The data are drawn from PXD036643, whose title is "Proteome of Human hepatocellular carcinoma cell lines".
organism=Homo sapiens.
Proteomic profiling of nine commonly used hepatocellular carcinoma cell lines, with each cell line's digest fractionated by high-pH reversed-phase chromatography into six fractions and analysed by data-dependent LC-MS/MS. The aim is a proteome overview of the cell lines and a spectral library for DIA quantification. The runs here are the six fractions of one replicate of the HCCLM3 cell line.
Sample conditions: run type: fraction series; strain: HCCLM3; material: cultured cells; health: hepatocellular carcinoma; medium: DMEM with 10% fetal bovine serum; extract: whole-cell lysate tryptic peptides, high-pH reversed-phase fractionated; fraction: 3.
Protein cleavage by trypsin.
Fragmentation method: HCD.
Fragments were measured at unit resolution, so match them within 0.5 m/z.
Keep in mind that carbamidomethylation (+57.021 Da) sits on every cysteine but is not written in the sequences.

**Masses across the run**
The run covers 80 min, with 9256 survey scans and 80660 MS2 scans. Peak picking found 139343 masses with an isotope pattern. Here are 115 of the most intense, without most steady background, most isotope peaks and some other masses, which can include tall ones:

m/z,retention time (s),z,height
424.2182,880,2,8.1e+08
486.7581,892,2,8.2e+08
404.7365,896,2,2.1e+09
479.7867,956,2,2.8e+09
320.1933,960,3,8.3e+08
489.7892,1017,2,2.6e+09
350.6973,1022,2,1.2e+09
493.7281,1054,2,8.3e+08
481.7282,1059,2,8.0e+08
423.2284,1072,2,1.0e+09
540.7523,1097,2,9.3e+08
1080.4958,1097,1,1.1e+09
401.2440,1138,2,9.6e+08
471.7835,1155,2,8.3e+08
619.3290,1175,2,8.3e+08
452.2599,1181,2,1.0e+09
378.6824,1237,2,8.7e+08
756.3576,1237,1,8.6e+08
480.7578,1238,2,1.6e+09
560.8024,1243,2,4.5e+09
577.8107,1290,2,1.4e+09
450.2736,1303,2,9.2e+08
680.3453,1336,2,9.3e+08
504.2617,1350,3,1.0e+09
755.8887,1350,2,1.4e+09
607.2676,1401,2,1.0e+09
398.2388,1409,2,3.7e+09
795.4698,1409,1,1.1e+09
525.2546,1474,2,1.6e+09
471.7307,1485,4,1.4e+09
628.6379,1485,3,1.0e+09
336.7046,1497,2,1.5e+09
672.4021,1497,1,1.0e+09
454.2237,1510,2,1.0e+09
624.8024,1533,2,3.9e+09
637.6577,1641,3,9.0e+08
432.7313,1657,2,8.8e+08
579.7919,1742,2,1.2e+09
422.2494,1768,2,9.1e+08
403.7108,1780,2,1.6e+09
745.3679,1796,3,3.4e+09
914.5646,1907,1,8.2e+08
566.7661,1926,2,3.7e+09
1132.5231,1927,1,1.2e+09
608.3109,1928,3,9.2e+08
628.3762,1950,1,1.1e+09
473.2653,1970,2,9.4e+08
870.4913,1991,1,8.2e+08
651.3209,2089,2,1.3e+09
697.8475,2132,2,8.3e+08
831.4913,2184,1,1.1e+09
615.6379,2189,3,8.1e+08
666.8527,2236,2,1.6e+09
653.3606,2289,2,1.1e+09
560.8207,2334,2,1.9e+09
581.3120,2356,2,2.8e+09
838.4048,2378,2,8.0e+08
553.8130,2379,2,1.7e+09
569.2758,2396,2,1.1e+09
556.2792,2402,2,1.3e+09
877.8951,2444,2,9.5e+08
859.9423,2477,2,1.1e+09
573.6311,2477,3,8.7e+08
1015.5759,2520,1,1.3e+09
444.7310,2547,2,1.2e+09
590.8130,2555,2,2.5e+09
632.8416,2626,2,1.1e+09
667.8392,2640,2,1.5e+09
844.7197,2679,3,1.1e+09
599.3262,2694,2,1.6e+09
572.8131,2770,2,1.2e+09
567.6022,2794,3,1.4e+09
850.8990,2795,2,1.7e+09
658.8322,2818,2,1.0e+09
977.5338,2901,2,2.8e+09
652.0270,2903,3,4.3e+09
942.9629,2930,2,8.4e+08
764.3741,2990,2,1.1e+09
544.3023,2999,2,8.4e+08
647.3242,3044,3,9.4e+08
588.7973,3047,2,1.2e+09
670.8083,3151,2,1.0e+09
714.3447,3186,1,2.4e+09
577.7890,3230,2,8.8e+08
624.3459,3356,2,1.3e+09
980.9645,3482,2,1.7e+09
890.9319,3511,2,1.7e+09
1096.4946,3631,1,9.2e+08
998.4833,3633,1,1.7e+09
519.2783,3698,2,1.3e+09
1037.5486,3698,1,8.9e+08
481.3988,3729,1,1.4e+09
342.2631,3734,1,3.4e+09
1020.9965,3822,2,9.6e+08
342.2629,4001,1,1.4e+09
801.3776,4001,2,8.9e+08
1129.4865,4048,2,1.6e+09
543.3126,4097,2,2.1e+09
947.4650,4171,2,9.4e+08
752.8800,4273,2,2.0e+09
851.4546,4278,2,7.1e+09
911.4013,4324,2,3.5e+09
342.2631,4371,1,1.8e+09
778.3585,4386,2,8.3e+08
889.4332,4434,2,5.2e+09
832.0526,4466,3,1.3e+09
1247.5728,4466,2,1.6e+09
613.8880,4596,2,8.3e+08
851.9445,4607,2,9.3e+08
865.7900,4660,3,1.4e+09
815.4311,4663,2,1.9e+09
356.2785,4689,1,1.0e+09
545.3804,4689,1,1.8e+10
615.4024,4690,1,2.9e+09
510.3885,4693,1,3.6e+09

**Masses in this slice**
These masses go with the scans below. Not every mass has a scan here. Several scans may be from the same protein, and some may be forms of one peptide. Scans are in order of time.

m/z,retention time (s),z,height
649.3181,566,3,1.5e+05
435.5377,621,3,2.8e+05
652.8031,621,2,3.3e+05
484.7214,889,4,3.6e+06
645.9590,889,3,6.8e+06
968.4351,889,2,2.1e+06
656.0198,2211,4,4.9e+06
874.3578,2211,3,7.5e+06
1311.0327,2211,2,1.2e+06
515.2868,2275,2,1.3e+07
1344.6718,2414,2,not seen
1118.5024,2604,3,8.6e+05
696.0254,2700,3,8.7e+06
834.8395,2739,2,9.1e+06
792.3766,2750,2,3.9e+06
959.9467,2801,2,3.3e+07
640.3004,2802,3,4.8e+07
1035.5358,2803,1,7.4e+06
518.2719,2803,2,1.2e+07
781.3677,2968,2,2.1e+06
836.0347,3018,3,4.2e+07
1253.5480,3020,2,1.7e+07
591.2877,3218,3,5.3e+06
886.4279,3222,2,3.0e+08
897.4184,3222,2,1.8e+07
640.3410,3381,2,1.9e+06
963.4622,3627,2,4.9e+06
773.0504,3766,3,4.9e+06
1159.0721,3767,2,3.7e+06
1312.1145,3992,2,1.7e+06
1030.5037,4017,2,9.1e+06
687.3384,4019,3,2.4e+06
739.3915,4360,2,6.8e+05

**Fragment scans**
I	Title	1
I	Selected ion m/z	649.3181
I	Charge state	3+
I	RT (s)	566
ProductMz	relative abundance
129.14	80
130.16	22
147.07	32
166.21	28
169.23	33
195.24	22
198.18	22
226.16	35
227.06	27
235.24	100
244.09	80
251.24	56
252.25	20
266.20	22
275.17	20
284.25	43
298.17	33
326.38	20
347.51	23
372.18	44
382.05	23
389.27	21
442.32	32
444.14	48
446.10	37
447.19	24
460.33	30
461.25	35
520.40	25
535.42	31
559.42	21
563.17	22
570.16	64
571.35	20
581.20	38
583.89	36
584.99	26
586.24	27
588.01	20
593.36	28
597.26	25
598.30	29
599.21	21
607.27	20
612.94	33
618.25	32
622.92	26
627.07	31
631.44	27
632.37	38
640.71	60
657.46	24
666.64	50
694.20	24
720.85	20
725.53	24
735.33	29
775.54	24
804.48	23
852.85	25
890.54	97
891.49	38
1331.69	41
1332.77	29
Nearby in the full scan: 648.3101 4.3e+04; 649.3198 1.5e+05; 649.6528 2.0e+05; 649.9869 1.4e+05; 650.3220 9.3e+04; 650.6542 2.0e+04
Peptide candidates:
#1 QDPHHPSEKPVIHCHK (high)
From: Actin-binding LIM protein 1 (ABLIM1, O14639)
Ions assigned: 129.14 y1-H2O+; 147.07 y1+; 244.09 b2+; 266.20 y2-H2O+; 284.25 y2+; 444.14 y3+; 460.33 b4-H2O+; 563.17 y4-H2O+; 581.20 y4+; 597.26 b5-H2O+; 598.30 b5-NH3+; 627.07 b11++; 657.46 y11-H2O++; 666.64 y11++; 694.20 y5+; 735.33 y12++; 775.54 y6-H2O+; 890.54 y7+; 891.49 y7+ iso1; 1331.69 y11+; 1332.77 y11+ iso1

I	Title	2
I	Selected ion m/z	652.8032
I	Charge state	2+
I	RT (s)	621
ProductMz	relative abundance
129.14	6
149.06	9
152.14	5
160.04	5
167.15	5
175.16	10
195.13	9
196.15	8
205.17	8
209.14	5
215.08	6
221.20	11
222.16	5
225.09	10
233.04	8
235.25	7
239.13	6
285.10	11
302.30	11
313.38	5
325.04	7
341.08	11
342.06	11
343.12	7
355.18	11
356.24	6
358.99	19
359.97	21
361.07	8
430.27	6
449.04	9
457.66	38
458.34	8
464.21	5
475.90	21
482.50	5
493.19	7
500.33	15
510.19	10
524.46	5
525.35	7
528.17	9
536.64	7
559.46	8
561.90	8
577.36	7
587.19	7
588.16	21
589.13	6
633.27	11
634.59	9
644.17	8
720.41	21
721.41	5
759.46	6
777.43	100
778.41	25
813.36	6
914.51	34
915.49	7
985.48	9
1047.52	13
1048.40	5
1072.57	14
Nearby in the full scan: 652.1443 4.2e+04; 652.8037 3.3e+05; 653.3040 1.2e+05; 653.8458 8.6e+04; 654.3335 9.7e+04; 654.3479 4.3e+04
Peptide candidates:
#1 MTSAHGSASVNSR (high)
From: Centrosomal protein of 170 kDa (CEP170, Q5SW79)
Ions assigned: 175.16 y1+; 205.17 a2+; 215.08 b2-H2O+; 233.04 b2+; 302.30 b3-H2O+; 457.66 y9++; 500.33 a5+; 510.19 b5-H2O+; 528.17 b5+; 633.27 y6+; 720.41 y7+; 721.41 y7+ iso1; 759.46 y8-H2O+; 777.43 y8+; 778.41 y8+ iso1; 914.51 y9+; 915.49 y9+ iso1; 985.48 y10+; 1072.57 y11+

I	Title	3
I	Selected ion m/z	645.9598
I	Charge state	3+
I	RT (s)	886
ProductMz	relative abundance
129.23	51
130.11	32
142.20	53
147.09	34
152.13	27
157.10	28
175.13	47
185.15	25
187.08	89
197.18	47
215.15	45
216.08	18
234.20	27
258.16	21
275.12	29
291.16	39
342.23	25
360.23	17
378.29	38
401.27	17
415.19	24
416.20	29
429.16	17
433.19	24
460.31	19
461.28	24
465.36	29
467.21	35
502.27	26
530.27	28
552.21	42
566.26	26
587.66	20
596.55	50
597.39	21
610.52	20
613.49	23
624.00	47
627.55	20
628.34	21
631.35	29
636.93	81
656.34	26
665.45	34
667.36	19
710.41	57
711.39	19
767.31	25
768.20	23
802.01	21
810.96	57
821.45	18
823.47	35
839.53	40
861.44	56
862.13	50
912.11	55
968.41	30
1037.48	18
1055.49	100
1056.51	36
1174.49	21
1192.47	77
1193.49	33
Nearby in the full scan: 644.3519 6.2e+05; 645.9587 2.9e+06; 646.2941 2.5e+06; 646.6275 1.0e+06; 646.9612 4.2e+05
Peptide candidates:
#1 LTTSGFHHSEEGTSSSGSK (high)
From: Centrosomal protein of 170 kDa (CEP170, Q5SW79)
Ions assigned: 147.09 y1+; 187.08 a2+; 197.18 b2-H2O+; 215.15 b2+; 234.20 y2+; 291.16 y3+; 360.23 y4-H2O+; 378.29 y4+; 460.31 b5+; 465.36 y5+; 552.21 y6+; 656.34 y13-H2O++; 665.45 y13++; 710.41 y8+; 711.39 y8+ iso1; 767.31 y15++; 802.01 y16-H2O++; 810.96 y16++; 823.47 b16++; 839.53 y9+; 861.44 y17++; 912.11 y18++; 968.41 y10+; 1037.48 y11-H2O+; 1055.49 y11+; 1056.51 y11+ iso1; 1174.49 y12-H2O+; 1192.47 y12+; 1193.49 y12+ iso1

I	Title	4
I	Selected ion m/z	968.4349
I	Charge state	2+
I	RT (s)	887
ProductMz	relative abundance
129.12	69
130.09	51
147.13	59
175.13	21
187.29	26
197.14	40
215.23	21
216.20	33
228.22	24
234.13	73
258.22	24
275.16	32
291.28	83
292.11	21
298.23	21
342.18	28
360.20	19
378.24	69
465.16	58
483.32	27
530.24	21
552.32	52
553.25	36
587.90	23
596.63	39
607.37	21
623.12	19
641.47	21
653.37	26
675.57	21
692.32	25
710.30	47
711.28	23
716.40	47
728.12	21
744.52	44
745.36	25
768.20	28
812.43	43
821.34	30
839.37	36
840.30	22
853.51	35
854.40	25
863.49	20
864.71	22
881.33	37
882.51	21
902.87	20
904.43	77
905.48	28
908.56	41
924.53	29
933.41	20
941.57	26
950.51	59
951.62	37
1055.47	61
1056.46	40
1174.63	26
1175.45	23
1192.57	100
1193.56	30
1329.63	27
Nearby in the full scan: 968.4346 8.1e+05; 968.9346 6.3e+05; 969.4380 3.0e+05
The same neutral mass as scan 3, at another charge and at about the same time. The peaks in common include that scan's y3+, y4+, y5+, y6+, y8+, y9+, y11+ and y12+.
Peptide candidates:
#1 LTTSGFHHSEEGTSSSGSK (high)
From: Centrosomal protein of 170 kDa (CEP170, Q5SW79)
Ions assigned: 129.12 y1-H2O+; 147.13 y1+; 187.29 a2+; 197.14 b2-H2O+; 215.23 b2+; 234.13 y2+; 291.28 y3+; 298.23 b3-H2O+; 360.20 y4-H2O+; 378.24 y4+; 465.16 y5+; 552.32 y6+; 587.90 y12-H2O++; 596.63 y12++; 607.37 b6+; 653.37 y7+; 692.32 y8-H2O+; 710.30 y8+; 711.28 y8+ iso1; 716.40 a7+; 744.52 b7+; 745.36 b7+ iso1; 821.34 y9-H2O+; 839.37 y9+; 840.30 y9+ iso1; 863.49 b8-H2O+; 881.33 b8+; 882.51 b8+ iso1; 902.87 y18-H2O++; 950.51 b9-H2O+; 951.62 b9-H2O+ iso1; 1055.47 y11+; 1056.46 y11+ iso1; 1192.57 y12+; 1193.56 y12+ iso1; 1329.63 y13+

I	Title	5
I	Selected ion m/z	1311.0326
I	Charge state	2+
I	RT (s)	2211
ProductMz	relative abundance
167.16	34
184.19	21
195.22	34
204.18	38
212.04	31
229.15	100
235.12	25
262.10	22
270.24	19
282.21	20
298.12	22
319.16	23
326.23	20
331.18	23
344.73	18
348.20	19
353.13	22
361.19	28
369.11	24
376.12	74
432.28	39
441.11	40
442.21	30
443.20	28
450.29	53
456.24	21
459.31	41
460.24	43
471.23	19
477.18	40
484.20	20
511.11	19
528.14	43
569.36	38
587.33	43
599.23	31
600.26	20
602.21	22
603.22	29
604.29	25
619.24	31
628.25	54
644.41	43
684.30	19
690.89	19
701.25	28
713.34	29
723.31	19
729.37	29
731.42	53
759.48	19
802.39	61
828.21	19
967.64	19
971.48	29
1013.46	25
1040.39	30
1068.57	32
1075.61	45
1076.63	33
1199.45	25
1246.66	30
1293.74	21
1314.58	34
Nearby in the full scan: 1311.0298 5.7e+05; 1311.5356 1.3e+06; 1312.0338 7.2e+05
Peptide candidates:
#1 NNFTCVACHPTEDCIASGHMDGK (high)
From: WD repeat-containing protein 75 (WDR75, Q8IWA0)
Ions assigned: 204.18 y2+; 212.04 b2-NH3+; 229.15 b2+; 319.16 y3+; 348.20 a3+; 376.12 b3+; 450.29 y4+; 459.31 b4-H2O+; 460.24 b4-NH3+; 477.18 b4+; 587.33 y5+; 619.24 b5-H2O+; 644.41 y6+; 713.34 y7-H2O+; 731.42 y7+; 759.48 y14++; 802.39 y8+; 1075.61 y10+; 1076.63 y10+ iso1

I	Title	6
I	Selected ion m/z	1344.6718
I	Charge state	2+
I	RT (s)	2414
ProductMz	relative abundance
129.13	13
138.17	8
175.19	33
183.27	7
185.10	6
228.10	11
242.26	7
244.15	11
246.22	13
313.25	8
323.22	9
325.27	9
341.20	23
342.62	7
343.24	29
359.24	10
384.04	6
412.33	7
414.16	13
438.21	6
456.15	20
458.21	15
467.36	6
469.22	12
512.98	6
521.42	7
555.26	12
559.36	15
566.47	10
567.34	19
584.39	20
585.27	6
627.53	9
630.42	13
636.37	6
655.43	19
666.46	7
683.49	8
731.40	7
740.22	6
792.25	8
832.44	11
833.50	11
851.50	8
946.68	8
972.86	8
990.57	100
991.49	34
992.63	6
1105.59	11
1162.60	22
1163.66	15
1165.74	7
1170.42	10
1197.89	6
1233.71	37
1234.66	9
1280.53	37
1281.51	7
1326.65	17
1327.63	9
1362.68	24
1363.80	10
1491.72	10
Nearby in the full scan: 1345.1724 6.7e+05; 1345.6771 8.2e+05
Peptide candidates:
#1 KLVQDVANNTNEEAGDGTTTATVLAR (high)
From: 60 kDa heat shock protein, mitochondrial (HSPD1, P10809)
Ions assigned: 175.19 y1+; 228.10 y2-H2O+; 242.26 b2+; 246.22 y2+; 313.25 a3+; 323.22 b3-H2O+; 341.20 b3+ or y3-H2O+; 359.24 y3+; 458.21 y4+; 469.22 b4+; 559.36 y5+; 566.47 b5-H2O+; 567.34 b5-NH3+; 584.39 b5+; 585.27 b5+ iso1; 630.42 y6+; 655.43 a6+; 666.46 b6-NH3+; 683.49 b6+; 731.40 y7+; 832.44 y8+; 851.50 b8-NH3+; 990.57 y10+; 991.49 y10+ iso1; 1105.59 y11+; 1162.60 y12+; 1163.66 y12+ iso1; 1233.71 y13+; 1234.66 y13+ iso1; 1280.53 y25++; 1326.65 b12+; 1327.63 b12+ iso1; 1362.68 y14+; 1363.80 y14+ iso1; 1491.72 y15+

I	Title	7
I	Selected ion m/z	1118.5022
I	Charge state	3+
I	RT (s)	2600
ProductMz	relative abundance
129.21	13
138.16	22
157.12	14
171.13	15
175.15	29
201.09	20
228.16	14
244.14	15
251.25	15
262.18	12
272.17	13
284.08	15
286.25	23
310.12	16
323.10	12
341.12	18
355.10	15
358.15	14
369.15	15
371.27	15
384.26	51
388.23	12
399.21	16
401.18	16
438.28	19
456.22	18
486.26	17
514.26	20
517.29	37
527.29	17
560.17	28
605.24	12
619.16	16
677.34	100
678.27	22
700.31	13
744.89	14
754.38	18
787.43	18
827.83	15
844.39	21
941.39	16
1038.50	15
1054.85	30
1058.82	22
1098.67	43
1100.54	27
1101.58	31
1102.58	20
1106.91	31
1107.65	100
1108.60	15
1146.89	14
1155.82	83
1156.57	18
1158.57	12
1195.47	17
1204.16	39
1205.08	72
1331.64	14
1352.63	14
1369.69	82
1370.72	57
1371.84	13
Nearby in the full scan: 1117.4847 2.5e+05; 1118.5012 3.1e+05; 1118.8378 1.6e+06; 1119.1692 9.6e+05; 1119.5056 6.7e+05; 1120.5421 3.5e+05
Peptide candidates:
#1 STLGDAEASDPPPPYSDFHPNNQESTLSHSR (fairly high)
From: BRISC complex subunit Abraxas 2 (ABRAXAS2, Q15018)
Ions assigned: 157.12 y1-H2O+; 171.13 b2-H2O+; 175.15 y1+; 262.18 y2+; 284.08 b3-H2O+; 341.12 b4-H2O+; 399.21 y3+; 456.22 b5-H2O+; 486.26 y4+; 517.29 a6+; 527.29 b6-H2O+; 700.31 y6+; 787.43 y7+; 1058.82 y18++; 1098.67 b21++; 1106.91 y19++; 1155.82 y20++ or b22++; 1158.57 y10+; 1204.16 y21++; 1352.63 y12-NH3+; 1369.69 y12+; 1370.72 y12+ iso1

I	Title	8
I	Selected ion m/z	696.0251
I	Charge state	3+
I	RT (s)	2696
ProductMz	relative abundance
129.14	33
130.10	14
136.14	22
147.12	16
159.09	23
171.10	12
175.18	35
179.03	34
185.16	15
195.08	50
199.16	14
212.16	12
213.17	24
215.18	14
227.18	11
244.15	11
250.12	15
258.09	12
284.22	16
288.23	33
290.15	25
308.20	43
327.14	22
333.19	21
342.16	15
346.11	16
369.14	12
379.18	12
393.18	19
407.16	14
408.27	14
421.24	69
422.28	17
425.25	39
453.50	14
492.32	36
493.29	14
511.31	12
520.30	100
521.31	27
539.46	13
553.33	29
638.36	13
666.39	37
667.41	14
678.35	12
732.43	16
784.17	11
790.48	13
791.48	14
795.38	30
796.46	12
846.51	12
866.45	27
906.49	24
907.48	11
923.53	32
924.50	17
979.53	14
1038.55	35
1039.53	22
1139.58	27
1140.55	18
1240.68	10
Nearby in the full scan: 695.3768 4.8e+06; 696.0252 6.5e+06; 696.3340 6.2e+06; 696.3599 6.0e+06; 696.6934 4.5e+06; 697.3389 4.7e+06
Peptide candidates:
#1 HGLLVPNN(deam)TTDQELQHIR (low)
#2 HGLLVPN(deam)NTTDQELQHIR (low)
From: Eukaryotic translation initiation factor 6 (EIF6, P56537)
Ions assigned under the best match: 175.18 y1+; 195.08 b2+; 213.17 y3++; 288.23 y2+; 290.15 b3-H2O+; 308.20 b3+; 408.27 y3-NH3+; 421.24 b4+; 422.28 b4+ iso1; 425.25 y3+; 492.32 a5+; 520.30 b5+; 521.31 b5+ iso1; 553.33 y4+; 666.39 y5+; 667.41 y5+ iso1; 678.35 y11++; 784.17 y13++; 795.38 y6+; 796.46 y6+ iso1; 846.51 b8+; 906.49 y7-NH3+; 907.48 y7-NH3+ iso1; 923.53 y7+; 924.50 y7+ iso1; 1038.55 y8+; 1039.53 y8+ iso1; 1139.58 y9+; 1140.55 y9+ iso1; 1240.68 y10+

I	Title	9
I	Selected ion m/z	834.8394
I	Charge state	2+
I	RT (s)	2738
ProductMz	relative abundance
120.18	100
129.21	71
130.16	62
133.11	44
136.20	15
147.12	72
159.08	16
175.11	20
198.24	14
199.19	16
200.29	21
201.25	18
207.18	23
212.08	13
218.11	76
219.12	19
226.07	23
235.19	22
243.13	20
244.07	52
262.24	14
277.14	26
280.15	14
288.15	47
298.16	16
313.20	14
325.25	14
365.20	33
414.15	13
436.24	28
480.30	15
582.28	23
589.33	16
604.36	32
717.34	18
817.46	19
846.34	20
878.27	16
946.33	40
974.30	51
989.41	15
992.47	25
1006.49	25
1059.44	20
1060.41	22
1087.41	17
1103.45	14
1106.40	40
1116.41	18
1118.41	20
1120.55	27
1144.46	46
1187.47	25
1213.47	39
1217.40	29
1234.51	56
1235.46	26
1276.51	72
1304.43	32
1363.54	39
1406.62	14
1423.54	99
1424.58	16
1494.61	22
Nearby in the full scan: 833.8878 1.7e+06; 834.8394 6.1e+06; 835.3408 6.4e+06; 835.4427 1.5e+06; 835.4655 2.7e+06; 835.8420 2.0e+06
Peptide candidates: unidentified

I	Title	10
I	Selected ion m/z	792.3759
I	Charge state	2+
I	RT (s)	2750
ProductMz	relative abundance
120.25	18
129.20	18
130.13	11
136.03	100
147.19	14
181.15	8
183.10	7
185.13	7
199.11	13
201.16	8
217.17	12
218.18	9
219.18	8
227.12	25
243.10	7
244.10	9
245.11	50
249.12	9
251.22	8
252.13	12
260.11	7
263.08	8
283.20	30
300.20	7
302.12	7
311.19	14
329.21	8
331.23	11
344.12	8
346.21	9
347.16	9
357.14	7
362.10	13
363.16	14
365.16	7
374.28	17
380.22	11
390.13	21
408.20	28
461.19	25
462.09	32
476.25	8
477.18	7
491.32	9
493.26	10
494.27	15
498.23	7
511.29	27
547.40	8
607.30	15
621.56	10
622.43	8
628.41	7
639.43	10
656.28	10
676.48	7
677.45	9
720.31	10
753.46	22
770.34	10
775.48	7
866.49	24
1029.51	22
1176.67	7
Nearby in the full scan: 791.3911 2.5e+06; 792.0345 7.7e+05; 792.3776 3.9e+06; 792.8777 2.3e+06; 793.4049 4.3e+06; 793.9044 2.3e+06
Peptide candidates:
#1 EDYFYLNQHNLK (high)
From: Unconventional myosin-IXb (MYO9B, Q13459)
Ions assigned: 120.25 Imm-F; 129.20 y1-H2O+; 136.03 Imm-Y; 147.19 y1+; 217.17 a2+; 227.12 b2-H2O+; 245.11 b2+; 260.11 y2+; 374.28 y3+; 380.22 a3+; 390.13 b3-H2O+; 408.20 b3+; 493.26 y4-H2O+; 494.27 y4-NH3+; 511.29 y4+; 639.43 y5+; 753.46 y6+; 866.49 y7+; 1029.51 y8+; 1176.67 y9+

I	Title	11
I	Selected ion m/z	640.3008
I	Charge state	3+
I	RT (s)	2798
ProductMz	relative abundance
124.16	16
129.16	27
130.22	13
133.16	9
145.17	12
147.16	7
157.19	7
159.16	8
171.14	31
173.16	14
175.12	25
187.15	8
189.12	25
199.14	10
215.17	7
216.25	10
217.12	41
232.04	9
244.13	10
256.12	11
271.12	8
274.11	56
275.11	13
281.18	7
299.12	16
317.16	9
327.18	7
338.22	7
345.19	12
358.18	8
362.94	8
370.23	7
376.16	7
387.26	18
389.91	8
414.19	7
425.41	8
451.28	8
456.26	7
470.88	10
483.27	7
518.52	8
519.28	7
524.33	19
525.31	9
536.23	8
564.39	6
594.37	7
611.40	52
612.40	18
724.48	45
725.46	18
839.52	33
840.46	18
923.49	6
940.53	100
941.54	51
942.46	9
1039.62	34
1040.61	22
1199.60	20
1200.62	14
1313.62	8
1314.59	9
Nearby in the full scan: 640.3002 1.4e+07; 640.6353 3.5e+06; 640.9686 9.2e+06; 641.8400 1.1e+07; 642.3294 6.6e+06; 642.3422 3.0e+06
Peptide candidates:
#1 TDGASSSNCVTDISHLVR (high)
From: Nuclear autoantigenic sperm protein (NASP, P49321)
Ions assigned: 157.19 y1-H2O+; 173.16 b4++; 175.12 y1+; 189.12 a2+; 199.14 b2-H2O+; 217.12 b2+; 256.12 b3-H2O+ or y2-H2O+; 274.11 b3+ or y2+; 317.16 a4+; 327.18 b4-H2O+; 345.19 b4+; 362.94 y6++; 370.23 y3-NH3+; 387.26 y3+; 414.19 b5-H2O+; 470.88 y8++; 524.33 y4+; 525.31 y4+ iso1; 594.37 y5-NH3+; 611.40 y5+; 612.40 y5+ iso1; 724.48 y6+; 725.46 y6+ iso1; 839.52 y7+; 840.46 y7+ iso1; 923.49 y8-NH3+; 940.53 y8+; 941.54 y8+ iso1; 1039.62 y9+; 1040.61 y9+ iso1; 1199.60 y10+; 1200.62 y10+ iso1; 1313.62 y11+

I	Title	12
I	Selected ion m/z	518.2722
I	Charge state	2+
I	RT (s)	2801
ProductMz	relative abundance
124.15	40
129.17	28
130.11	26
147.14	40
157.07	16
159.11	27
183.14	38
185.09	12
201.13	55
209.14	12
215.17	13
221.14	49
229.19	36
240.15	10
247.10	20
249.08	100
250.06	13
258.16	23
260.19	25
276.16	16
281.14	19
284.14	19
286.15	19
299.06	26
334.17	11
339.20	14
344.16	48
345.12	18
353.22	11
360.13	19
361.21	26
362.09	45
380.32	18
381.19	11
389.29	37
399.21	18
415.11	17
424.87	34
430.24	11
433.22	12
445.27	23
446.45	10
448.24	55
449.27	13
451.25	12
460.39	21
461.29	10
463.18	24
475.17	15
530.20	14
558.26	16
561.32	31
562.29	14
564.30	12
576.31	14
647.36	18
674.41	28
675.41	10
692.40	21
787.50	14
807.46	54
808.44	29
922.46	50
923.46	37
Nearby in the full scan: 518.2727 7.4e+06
Peptide candidates:
#1 LDDMISTLK (high)
From: T-complex protein 1 subunit gamma (CCT3, P49368)
Ions assigned: 129.17 y1-H2O+; 147.14 y1+; 201.13 a2+; 229.19 b2+; 260.19 y2+; 344.16 b3+; 361.21 y3+; 430.24 y4-H2O+; 448.24 y4+; 449.27 y4+ iso1; 475.17 b4+; 561.32 y5+; 562.29 y5+ iso1; 647.36 a6+; 674.41 y6-H2O+; 692.40 y6+; 807.46 y7+; 808.44 y7+ iso1; 922.46 y8+; 923.46 y8+ iso1

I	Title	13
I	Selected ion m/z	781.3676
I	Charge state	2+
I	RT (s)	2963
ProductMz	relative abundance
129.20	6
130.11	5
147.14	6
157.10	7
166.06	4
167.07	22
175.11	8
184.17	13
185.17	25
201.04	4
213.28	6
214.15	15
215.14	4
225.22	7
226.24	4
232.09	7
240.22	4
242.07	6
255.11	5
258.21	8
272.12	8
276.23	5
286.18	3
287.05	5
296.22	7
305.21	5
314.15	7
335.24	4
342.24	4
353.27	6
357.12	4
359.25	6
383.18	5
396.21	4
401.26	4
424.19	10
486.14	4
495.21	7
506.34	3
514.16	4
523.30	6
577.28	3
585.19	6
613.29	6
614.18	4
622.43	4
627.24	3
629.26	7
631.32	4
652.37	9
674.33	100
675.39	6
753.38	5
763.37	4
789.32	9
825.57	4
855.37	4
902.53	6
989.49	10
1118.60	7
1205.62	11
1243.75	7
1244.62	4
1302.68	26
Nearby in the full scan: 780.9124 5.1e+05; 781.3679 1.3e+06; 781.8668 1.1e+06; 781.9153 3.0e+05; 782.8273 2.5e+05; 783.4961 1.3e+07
Peptide candidates:
#1 QMPSESLDPAFSPR (high)
From: BRISC complex subunit Abraxas 2 (ABRAXAS2, Q15018)
Ions assigned: 157.10 y1-H2O+; 175.11 y1+; 232.09 a2+; 242.07 b2-H2O+; 255.11 y2-NH3+; 272.12 y2+; 342.24 y3-NH3+; 357.12 b3+; 359.25 y3+; 495.21 y9++; 506.34 y4+; 577.28 y5+; 674.33 y6+; 675.39 y6+ iso1; 789.32 y7+; 902.53 y8+; 989.49 y9+; 1118.60 y10+; 1205.62 y11+; 1302.68 y12+

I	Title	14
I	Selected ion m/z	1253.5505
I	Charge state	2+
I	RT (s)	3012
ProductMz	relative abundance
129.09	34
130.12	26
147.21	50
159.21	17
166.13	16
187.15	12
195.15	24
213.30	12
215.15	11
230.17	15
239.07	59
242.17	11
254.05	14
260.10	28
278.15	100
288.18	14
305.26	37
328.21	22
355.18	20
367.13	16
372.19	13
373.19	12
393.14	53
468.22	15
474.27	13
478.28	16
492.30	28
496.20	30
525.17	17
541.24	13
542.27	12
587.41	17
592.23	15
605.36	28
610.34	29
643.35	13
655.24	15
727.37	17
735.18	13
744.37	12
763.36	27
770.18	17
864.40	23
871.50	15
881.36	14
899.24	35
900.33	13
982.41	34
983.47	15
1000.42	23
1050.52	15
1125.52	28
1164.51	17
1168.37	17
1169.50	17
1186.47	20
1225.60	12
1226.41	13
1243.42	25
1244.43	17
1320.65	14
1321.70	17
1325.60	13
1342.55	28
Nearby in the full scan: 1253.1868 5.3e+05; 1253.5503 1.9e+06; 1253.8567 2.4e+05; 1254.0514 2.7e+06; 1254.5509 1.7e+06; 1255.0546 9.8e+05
Peptide candidates:
#1 HTQENCETWGVNGETGTLVDMK (high)
From: T-complex protein 1 subunit gamma (CCT3, P49368)
Ions assigned: 129.09 y1-H2O+; 147.21 y1+; 159.21 Imm-W; 239.07 b2+; 260.10 y2-H2O+; 278.15 y2+; 367.13 b3+; 393.14 y3+; 468.22 a4+; 474.27 y4-H2O+; 478.28 b4-H2O+; 492.30 y4+; 496.20 b4+; 592.23 b5-H2O+; 605.36 y5+; 610.34 b5+; 763.36 y7+; 770.18 b6+; 864.40 y8+; 881.36 b7-H2O+; 899.24 b7+; 900.33 b7+ iso1; 982.41 b8-H2O+; 983.47 b8-H2O+ iso1; 1000.42 b8+; 1050.52 y10+; 1164.51 y11+; 1168.37 b9-H2O+; 1186.47 b9+; 1226.41 b10-NH3+; 1243.42 b10+; 1244.43 b10+ iso1; 1320.65 y13+; 1325.60 b11-NH3+; 1342.55 b11+

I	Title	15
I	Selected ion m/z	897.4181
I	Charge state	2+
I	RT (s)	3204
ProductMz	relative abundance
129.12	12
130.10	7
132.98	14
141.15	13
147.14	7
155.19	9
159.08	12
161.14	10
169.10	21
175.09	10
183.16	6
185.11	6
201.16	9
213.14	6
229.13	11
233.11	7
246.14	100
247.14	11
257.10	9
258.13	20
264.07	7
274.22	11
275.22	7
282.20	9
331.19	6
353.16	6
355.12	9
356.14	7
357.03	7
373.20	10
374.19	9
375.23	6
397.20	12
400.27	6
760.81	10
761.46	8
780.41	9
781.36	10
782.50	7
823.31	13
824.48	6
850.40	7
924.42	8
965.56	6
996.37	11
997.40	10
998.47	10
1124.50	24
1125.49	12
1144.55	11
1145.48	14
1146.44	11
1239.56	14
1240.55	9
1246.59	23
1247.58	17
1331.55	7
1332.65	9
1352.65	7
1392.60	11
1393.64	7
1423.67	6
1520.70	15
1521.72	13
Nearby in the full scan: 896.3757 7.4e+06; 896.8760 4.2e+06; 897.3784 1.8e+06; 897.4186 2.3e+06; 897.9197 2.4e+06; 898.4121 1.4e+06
Peptide candidates:
#1 CIPALDSLTPANEDQK, carrying a sodium ion in place of a proton (+21.982 Da) at an undetermined site (fairly high)
From: 60 kDa heat shock protein, mitochondrial (HSPD1, P10809)
Ions assigned: 129.12 y1-H2O+; 132.98 a1+; 147.14 y1+; 246.14 a2+; 257.10 y2-H2O+; 258.13 y2-NH3+; 274.22 b2+; 353.16 b3-H2O+; 760.81 y14++; 823.31 y7+; 824.48 y7+ iso1; 924.42 y8+; 1124.50 y10+; 1125.49 y10+ iso1; 1239.56 y11+; 1240.55 y11+ iso1; 1352.65 y12+; 1423.67 y13+; 1520.70 y14+; 1521.72 y14+ iso1

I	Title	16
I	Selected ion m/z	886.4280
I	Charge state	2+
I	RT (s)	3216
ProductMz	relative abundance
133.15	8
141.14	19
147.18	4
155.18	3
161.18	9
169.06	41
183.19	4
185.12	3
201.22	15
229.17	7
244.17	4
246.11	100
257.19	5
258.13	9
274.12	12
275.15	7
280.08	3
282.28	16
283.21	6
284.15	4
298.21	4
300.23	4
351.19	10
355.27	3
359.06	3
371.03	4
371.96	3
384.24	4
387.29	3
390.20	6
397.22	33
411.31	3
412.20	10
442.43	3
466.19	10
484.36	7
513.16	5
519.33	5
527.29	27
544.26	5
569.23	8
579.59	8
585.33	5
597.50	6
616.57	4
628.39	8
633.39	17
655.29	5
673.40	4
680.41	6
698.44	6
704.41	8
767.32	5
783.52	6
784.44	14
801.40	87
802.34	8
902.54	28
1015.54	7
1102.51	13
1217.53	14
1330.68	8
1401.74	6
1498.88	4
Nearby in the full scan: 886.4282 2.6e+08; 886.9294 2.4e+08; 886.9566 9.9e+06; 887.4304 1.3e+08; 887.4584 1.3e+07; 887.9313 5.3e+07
Against scan 15, this peptide measures about 21.98 Da lighter. Shared peaks include scan 15's b2+ and y1+. Shifted by that mass: scan 15's y7+ to 801.40, y8+ to 902.54, y10+ to 1102.51, y11+ to 1217.53, y12+ to 1330.68.
Peptide candidates:
#1 CIPALDSLTPANEDQK (high)
From: 60 kDa heat shock protein, mitochondrial (HSPD1, P10809)
Ions assigned: 133.15 a1+; 147.18 y1+; 246.11 a2+; 258.13 y2-NH3+; 274.12 b2+; 371.03 b3+; 390.20 y3+; 442.43 b4+; 519.33 y4+; 527.29 a5+; 633.39 y5+; 704.41 y6+; 783.52 y7-H2O+; 784.44 y7-NH3+; 801.40 y7+; 802.34 y7+ iso1; 902.54 y8+; 1015.54 y9+; 1102.51 y10+; 1217.53 y11+; 1330.68 y12+; 1401.74 y13+; 1498.88 y14+

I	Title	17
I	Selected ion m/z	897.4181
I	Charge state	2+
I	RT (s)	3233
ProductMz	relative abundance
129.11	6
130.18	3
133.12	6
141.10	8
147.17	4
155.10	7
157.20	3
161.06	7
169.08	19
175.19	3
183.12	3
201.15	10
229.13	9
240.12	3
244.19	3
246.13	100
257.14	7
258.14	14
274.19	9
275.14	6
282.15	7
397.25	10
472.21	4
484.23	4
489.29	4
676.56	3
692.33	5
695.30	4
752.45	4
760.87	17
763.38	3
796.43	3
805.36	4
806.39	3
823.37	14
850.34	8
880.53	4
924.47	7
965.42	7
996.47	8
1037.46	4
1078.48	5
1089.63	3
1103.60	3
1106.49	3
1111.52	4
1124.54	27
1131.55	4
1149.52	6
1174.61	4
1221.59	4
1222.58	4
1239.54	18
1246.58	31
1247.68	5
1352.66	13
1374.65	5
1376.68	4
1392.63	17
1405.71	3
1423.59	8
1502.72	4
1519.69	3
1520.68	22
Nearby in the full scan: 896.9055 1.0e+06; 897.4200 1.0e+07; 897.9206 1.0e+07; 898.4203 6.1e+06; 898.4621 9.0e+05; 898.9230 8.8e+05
Peptide candidates: unidentified

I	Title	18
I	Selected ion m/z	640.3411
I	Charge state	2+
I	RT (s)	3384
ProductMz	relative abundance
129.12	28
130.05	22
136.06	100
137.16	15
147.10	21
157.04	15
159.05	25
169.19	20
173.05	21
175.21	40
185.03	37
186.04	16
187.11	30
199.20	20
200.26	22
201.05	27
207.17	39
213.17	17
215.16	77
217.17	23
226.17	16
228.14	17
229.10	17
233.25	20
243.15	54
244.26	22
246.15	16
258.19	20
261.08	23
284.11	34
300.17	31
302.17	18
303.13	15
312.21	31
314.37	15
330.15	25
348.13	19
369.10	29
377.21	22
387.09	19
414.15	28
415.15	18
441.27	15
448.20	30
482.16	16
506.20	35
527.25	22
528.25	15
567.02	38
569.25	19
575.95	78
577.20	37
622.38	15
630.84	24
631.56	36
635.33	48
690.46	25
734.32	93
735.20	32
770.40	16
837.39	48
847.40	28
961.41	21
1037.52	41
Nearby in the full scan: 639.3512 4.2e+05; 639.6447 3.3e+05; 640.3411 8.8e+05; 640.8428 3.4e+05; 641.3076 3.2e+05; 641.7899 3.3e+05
Peptide candidates:
#1 IESLFIEATEK (high)
From: Unconventional myosin-IXb (MYO9B, Q13459)
Ions assigned: 129.12 y1-H2O+; 147.10 y1+; 215.16 a2+; 243.15 b2+; 302.17 a3+; 312.21 b3-H2O+; 330.15 b3+; 377.21 y3+; 448.20 y4+; 577.20 y5+; 631.56 p-H2O++; 690.46 y6+; 837.39 y7+; 1037.52 y9+

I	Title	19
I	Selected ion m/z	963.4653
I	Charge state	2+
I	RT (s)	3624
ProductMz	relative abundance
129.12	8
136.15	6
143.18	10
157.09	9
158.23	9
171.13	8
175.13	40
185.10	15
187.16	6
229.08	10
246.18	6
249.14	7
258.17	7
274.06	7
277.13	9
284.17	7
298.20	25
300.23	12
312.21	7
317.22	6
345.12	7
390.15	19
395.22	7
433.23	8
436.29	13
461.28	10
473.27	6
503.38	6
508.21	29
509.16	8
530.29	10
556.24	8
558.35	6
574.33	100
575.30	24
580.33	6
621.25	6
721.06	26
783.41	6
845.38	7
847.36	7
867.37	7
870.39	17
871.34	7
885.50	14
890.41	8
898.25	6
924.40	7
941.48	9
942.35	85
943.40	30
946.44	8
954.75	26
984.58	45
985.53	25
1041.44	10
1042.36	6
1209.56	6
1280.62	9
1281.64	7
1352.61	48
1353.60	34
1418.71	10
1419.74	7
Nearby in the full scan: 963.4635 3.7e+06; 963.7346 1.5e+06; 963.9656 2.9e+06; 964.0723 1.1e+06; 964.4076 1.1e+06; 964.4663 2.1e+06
Peptide candidates:
#1 GLLSDSMTDVPVDTGVAAR and a sodium ion in place of a proton (+21.982 Da), position not fixed by the fragments (fairly high)
From: Tumor protein D54 (TPD52L2, O43399)
Ions assigned: 143.18 a2+; 157.09 y1-H2O+; 171.13 b2+; 175.13 y1+; 229.08 y2-NH3+; 246.18 y2+; 284.17 b3+; 300.23 y3-NH3+; 317.22 y3+; 473.27 y5+; 508.21 b5+; 509.16 b5+ iso1; 556.24 y6-H2O+; 574.33 y6+; 575.30 y6+ iso1; 885.50 y9+; 924.40 b9-H2O+; 942.35 b9+; 943.40 b9+ iso1; 954.75 p-H2O++; 984.58 y10+; 985.53 y10+ iso1; 1041.44 b10+; 1042.36 b10+ iso1; 1209.56 a12+; 1352.61 b13+; 1353.60 b13+ iso1; 1418.71 y14+; 1419.74 y14+ iso1

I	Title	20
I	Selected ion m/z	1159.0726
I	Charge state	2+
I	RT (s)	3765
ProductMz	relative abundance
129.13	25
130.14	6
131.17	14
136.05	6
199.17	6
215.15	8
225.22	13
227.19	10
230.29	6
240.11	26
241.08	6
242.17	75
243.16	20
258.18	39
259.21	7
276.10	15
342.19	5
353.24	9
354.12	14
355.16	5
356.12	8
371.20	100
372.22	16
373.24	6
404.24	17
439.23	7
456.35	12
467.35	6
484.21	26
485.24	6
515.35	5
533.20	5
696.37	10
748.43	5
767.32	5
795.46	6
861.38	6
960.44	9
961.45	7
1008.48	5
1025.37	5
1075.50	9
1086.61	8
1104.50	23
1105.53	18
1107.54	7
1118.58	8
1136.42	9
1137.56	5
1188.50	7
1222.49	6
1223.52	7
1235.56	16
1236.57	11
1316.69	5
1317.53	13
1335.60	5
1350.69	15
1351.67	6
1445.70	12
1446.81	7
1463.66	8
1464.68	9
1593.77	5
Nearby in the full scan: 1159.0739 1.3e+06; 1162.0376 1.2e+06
Peptide candidates:
#1 IQEIIEQLDVTTSEYEKEK plus a sodium ion in place of a proton (+21.982 Da), site not determined (fairly high)
From: 60 kDa heat shock protein, mitochondrial (HSPD1, P10809)
Ions assigned: 129.13 y1-H2O+; 136.05 Imm-Y; 225.22 b2-NH3+; 242.17 b2+; 258.18 y2-H2O+; 276.10 y2+; 353.24 b3-H2O+; 354.12 b3-NH3+; 355.16 b3-NH3+ iso1; 371.20 b3+; 372.22 b3+ iso1; 404.24 y3+; 456.35 a4+; 467.35 b4-NH3+; 484.21 b4+; 485.24 b4+ iso1; 515.35 y4-H2O+; 533.20 y4+; 696.37 y5+; 861.38 y14++; 1118.58 y9-H2O+; 1136.42 y9+; 1137.56 y9+ iso1; 1235.56 y10+; 1236.57 y10+ iso1; 1350.69 y11+; 1351.67 y11+ iso1; 1445.70 y12-H2O+; 1446.81 y12-H2O+ iso1; 1463.66 y12+; 1464.68 y12+ iso1; 1593.77 a14+

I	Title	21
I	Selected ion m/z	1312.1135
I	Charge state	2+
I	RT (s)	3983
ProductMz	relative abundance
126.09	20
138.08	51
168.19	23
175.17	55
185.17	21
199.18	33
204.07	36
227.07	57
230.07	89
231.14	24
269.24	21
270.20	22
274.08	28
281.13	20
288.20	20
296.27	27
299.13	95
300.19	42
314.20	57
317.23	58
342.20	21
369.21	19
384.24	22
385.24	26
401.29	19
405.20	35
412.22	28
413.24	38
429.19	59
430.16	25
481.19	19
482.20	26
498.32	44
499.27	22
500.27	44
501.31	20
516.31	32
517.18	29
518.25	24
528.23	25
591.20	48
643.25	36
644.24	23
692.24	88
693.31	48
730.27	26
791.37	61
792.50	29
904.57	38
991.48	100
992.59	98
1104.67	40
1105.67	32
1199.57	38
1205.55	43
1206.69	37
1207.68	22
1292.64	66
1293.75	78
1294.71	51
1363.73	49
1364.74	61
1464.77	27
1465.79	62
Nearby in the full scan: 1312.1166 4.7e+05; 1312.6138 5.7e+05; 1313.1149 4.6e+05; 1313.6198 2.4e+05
Peptide candidates:
#1 DNSISPESDVDTASTISLVTGETER (high)
From: Centrosomal protein of 170 kDa (CEP170, Q5SW79)
Ions assigned: 175.17 y1+; 230.07 b2+; 299.13 b3-H2O+; 317.23 b3+; 405.20 y3+; 412.22 b4-H2O+; 413.24 b4-NH3+; 500.27 b5-NH3+; 591.20 y5+; 692.24 y6+; 693.31 y6+ iso1; 791.37 y7+; 792.50 y7+ iso1; 904.57 y8+; 991.48 y9+; 1104.67 y10+; 1105.67 y10+ iso1; 1205.55 y11+; 1206.69 y11+ iso1; 1292.64 y12+; 1363.73 y13+; 1464.77 y14+

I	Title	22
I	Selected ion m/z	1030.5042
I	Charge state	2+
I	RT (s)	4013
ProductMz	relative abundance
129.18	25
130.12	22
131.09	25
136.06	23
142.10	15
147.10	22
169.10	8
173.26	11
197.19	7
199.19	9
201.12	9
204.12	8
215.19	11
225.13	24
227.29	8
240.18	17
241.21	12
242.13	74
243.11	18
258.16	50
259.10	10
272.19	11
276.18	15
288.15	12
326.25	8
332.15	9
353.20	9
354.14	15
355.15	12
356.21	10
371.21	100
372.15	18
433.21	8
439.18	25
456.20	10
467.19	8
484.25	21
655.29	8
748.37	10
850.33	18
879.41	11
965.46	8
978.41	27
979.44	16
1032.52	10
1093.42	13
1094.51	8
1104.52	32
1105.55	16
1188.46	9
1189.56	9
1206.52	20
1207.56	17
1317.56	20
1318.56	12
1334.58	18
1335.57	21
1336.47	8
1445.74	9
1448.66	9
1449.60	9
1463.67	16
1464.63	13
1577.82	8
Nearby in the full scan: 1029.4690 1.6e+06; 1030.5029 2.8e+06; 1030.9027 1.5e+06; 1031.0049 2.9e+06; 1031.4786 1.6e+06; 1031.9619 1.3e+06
Relative to scan 20, the neutral mass is about 257.14 Da lighter. The peaks in common include scan 20's b2+, b3+, b4+ and y2+. Shifted by that mass: scan 20's y3+ to 147.10 (y1+ here), y5+ to 439.18 (y3+ here), y9+ to 879.41 (y7+ here), y10+ to 978.41 (y8+ here), y11+ to 1093.42 (y9+ here).
Peptide candidates:
#1 IQEIIEQLDVTTSEYEK with a sodium ion in place of a proton (+21.982 Da) (unlocalised) (fairly high)
From: 60 kDa heat shock protein, mitochondrial (HSPD1, P10809)
Ions assigned: 129.18 y1-H2O+; 136.06 Imm-Y; 147.10 y1+; 225.13 b2-NH3+; 242.13 b2+; 258.16 y2-H2O+; 276.18 y2+; 353.20 b3-H2O+; 354.14 b3-NH3+; 371.21 b3+; 372.15 b3+ iso1; 439.18 y3+; 456.20 a4+; 467.19 b4-NH3+; 484.25 b4+; 879.41 y7+; 978.41 y8+; 979.44 y8+ iso1; 1093.42 y9+; 1094.51 y9+ iso1; 1206.52 y10+; 1207.56 y10+ iso1; 1317.56 y11-NH3+; 1318.56 y11-NH3+ iso1; 1334.58 y11+; 1463.67 y12+; 1464.63 y12+ iso1

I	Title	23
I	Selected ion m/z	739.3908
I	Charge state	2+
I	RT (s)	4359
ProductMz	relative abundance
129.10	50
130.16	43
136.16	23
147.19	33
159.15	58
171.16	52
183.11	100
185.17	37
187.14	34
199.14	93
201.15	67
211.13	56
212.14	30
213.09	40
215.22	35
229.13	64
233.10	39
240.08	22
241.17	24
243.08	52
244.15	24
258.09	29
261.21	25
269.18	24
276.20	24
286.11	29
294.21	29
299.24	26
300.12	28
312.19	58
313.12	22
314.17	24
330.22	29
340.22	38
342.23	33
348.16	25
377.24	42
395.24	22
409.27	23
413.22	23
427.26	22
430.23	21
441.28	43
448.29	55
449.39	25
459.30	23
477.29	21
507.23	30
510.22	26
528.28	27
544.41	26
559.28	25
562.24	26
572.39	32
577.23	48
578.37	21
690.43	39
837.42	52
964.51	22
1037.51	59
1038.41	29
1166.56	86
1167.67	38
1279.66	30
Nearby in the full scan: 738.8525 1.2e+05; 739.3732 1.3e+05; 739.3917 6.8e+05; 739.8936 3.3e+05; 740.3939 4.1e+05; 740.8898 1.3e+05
Against scan 18, the neutral mass is about 198.10 Da heavier. Shared peaks include that scan's y1+, y3+, y4+, y5+, y6+, y7+ and y9+. Moved by the same mass: scan 18's b2+ to 441.28 (b4+ here), b3+ to 528.28 (b5+ here).
Peptide candidates:
#1 TPIESLFIEATEK (high)
From: Unconventional myosin-IXb (MYO9B, Q13459)
Ions assigned: 129.10 y1-H2O+; 147.19 y1+; 171.16 a2+; 199.14 b2+; 258.09 y2-H2O+; 276.20 y2+; 294.21 b3-H2O+; 312.19 b3+; 377.24 y3+; 413.22 a4+; 430.23 y4-H2O+; 441.28 b4+; 448.29 y4+; 510.22 b5-H2O+; 528.28 b5+; 559.28 y5-H2O+; 577.23 y5+; 578.37 y5+ iso1; 690.43 y6+; 837.42 y7+; 1037.51 y9+; 1038.41 y9+ iso1; 1166.56 y10+; 1167.67 y10+ iso1; 1279.66 y11+

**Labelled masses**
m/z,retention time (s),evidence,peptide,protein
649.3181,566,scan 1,QDPHHPSEKPVIHCHK,ABLIM1
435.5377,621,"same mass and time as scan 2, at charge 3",MTSAHGSASVNSR,CEP170
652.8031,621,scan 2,MTSAHGSASVNSR,CEP170
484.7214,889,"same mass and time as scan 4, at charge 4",LTTSGFHHSEEGTSSSGSK,CEP170
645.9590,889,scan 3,LTTSGFHHSEEGTSSSGSK,CEP170
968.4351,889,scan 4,LTTSGFHHSEEGTSSSGSK,CEP170
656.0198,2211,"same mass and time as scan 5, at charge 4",NNFTCVACHPTEDCIASGHMDGK,WDR75
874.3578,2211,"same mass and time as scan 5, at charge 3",NNFTCVACHPTEDCIASGHMDGK,WDR75
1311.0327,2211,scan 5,NNFTCVACHPTEDCIASGHMDGK,WDR75
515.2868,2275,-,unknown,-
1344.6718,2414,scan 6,KLVQDVANNTNEEAGDGTTTATVLAR,HSPD1
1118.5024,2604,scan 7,STLGDAEASDPPPPYSDFHPNNQESTLSHSR,ABRAXAS2
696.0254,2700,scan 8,HGLLVPNN(deam)TTDQELQHIR (site uncertain),EIF6
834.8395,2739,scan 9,unknown,-
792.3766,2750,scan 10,EDYFYLNQHNLK,MYO9B
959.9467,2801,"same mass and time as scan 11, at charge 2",TDGASSSNCVTDISHLVR,NASP
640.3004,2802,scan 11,TDGASSSNCVTDISHLVR,NASP
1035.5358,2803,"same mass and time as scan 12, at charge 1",LDDMISTLK,CCT3
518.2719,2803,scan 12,LDDMISTLK,CCT3
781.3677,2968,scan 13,QMPSESLDPAFSPR,ABRAXAS2
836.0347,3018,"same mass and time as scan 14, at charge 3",HTQENCETWGVNGETGTLVDMK,CCT3
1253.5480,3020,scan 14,HTQENCETWGVNGETGTLVDMK,CCT3
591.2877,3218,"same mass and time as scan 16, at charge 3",CIPALDSLTPANEDQK,HSPD1
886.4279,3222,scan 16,CIPALDSLTPANEDQK,HSPD1
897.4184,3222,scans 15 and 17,CIPALDSLTPANEDQK with a sodium ion in place of a proton (+21.982 Da) (unlocalised),HSPD1
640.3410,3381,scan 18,IESLFIEATEK,MYO9B
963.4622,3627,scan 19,"GLLSDSMTDVPVDTGVAAR, carrying a sodium ion in place of a proton (+21.982 Da) at an undetermined site",TPD52L2
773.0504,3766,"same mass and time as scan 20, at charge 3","IQEIIEQLDVTTSEYEKEK plus a sodium ion in place of a proton (+21.982 Da), site not determined",HSPD1
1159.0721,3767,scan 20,"IQEIIEQLDVTTSEYEKEK and a sodium ion in place of a proton (+21.982 Da), position not fixed by the fragments",HSPD1
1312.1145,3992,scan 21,DNSISPESDVDTASTISLVTGETER,CEP170
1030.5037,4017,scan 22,"IQEIIEQLDVTTSEYEK, carrying a sodium ion in place of a proton (+21.982 Da) at an undetermined site",HSPD1
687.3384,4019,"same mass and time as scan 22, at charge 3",IQEIIEQLDVTTSEYEK + a sodium ion in place of a proton (+21.982 Da) (site open),HSPD1
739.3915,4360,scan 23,TPIESLFIEATEK,MYO9B

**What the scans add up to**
- Scans 2, 3, 4 and 21: 3 peptides of Centrosomal protein of 170 kDa (CEP170, Q5SW79). These scans cover residues 563-581, 926-950 and 1217-1229 of its 1584 residues.
- Scans 6, 15, 16, 20 and 22: 4 peptides of 60 kDa heat shock protein, mitochondrial (HSPD1, P10809). These scans cover residues 96-121, 371-389 and 447-462 of its 573 residues.
- Scans 7 and 13: 2 peptides of BRISC complex subunit Abraxas 2 (ABRAXAS2, Q15018). These scans cover residues 269-282 and 294-324 of its 415 residues.
- Scans 10, 18 and 23: 3 peptides of Unconventional myosin-IXb (MYO9B, Q13459). These scans cover residues 359-370 and 1530-1542 of its 2157 residues.
- Scans 12 and 14: 2 peptides of T-complex protein 1 subunit gamma (CCT3, P49368). These scans cover residues 130-138 and 470-491 of its 545 residues.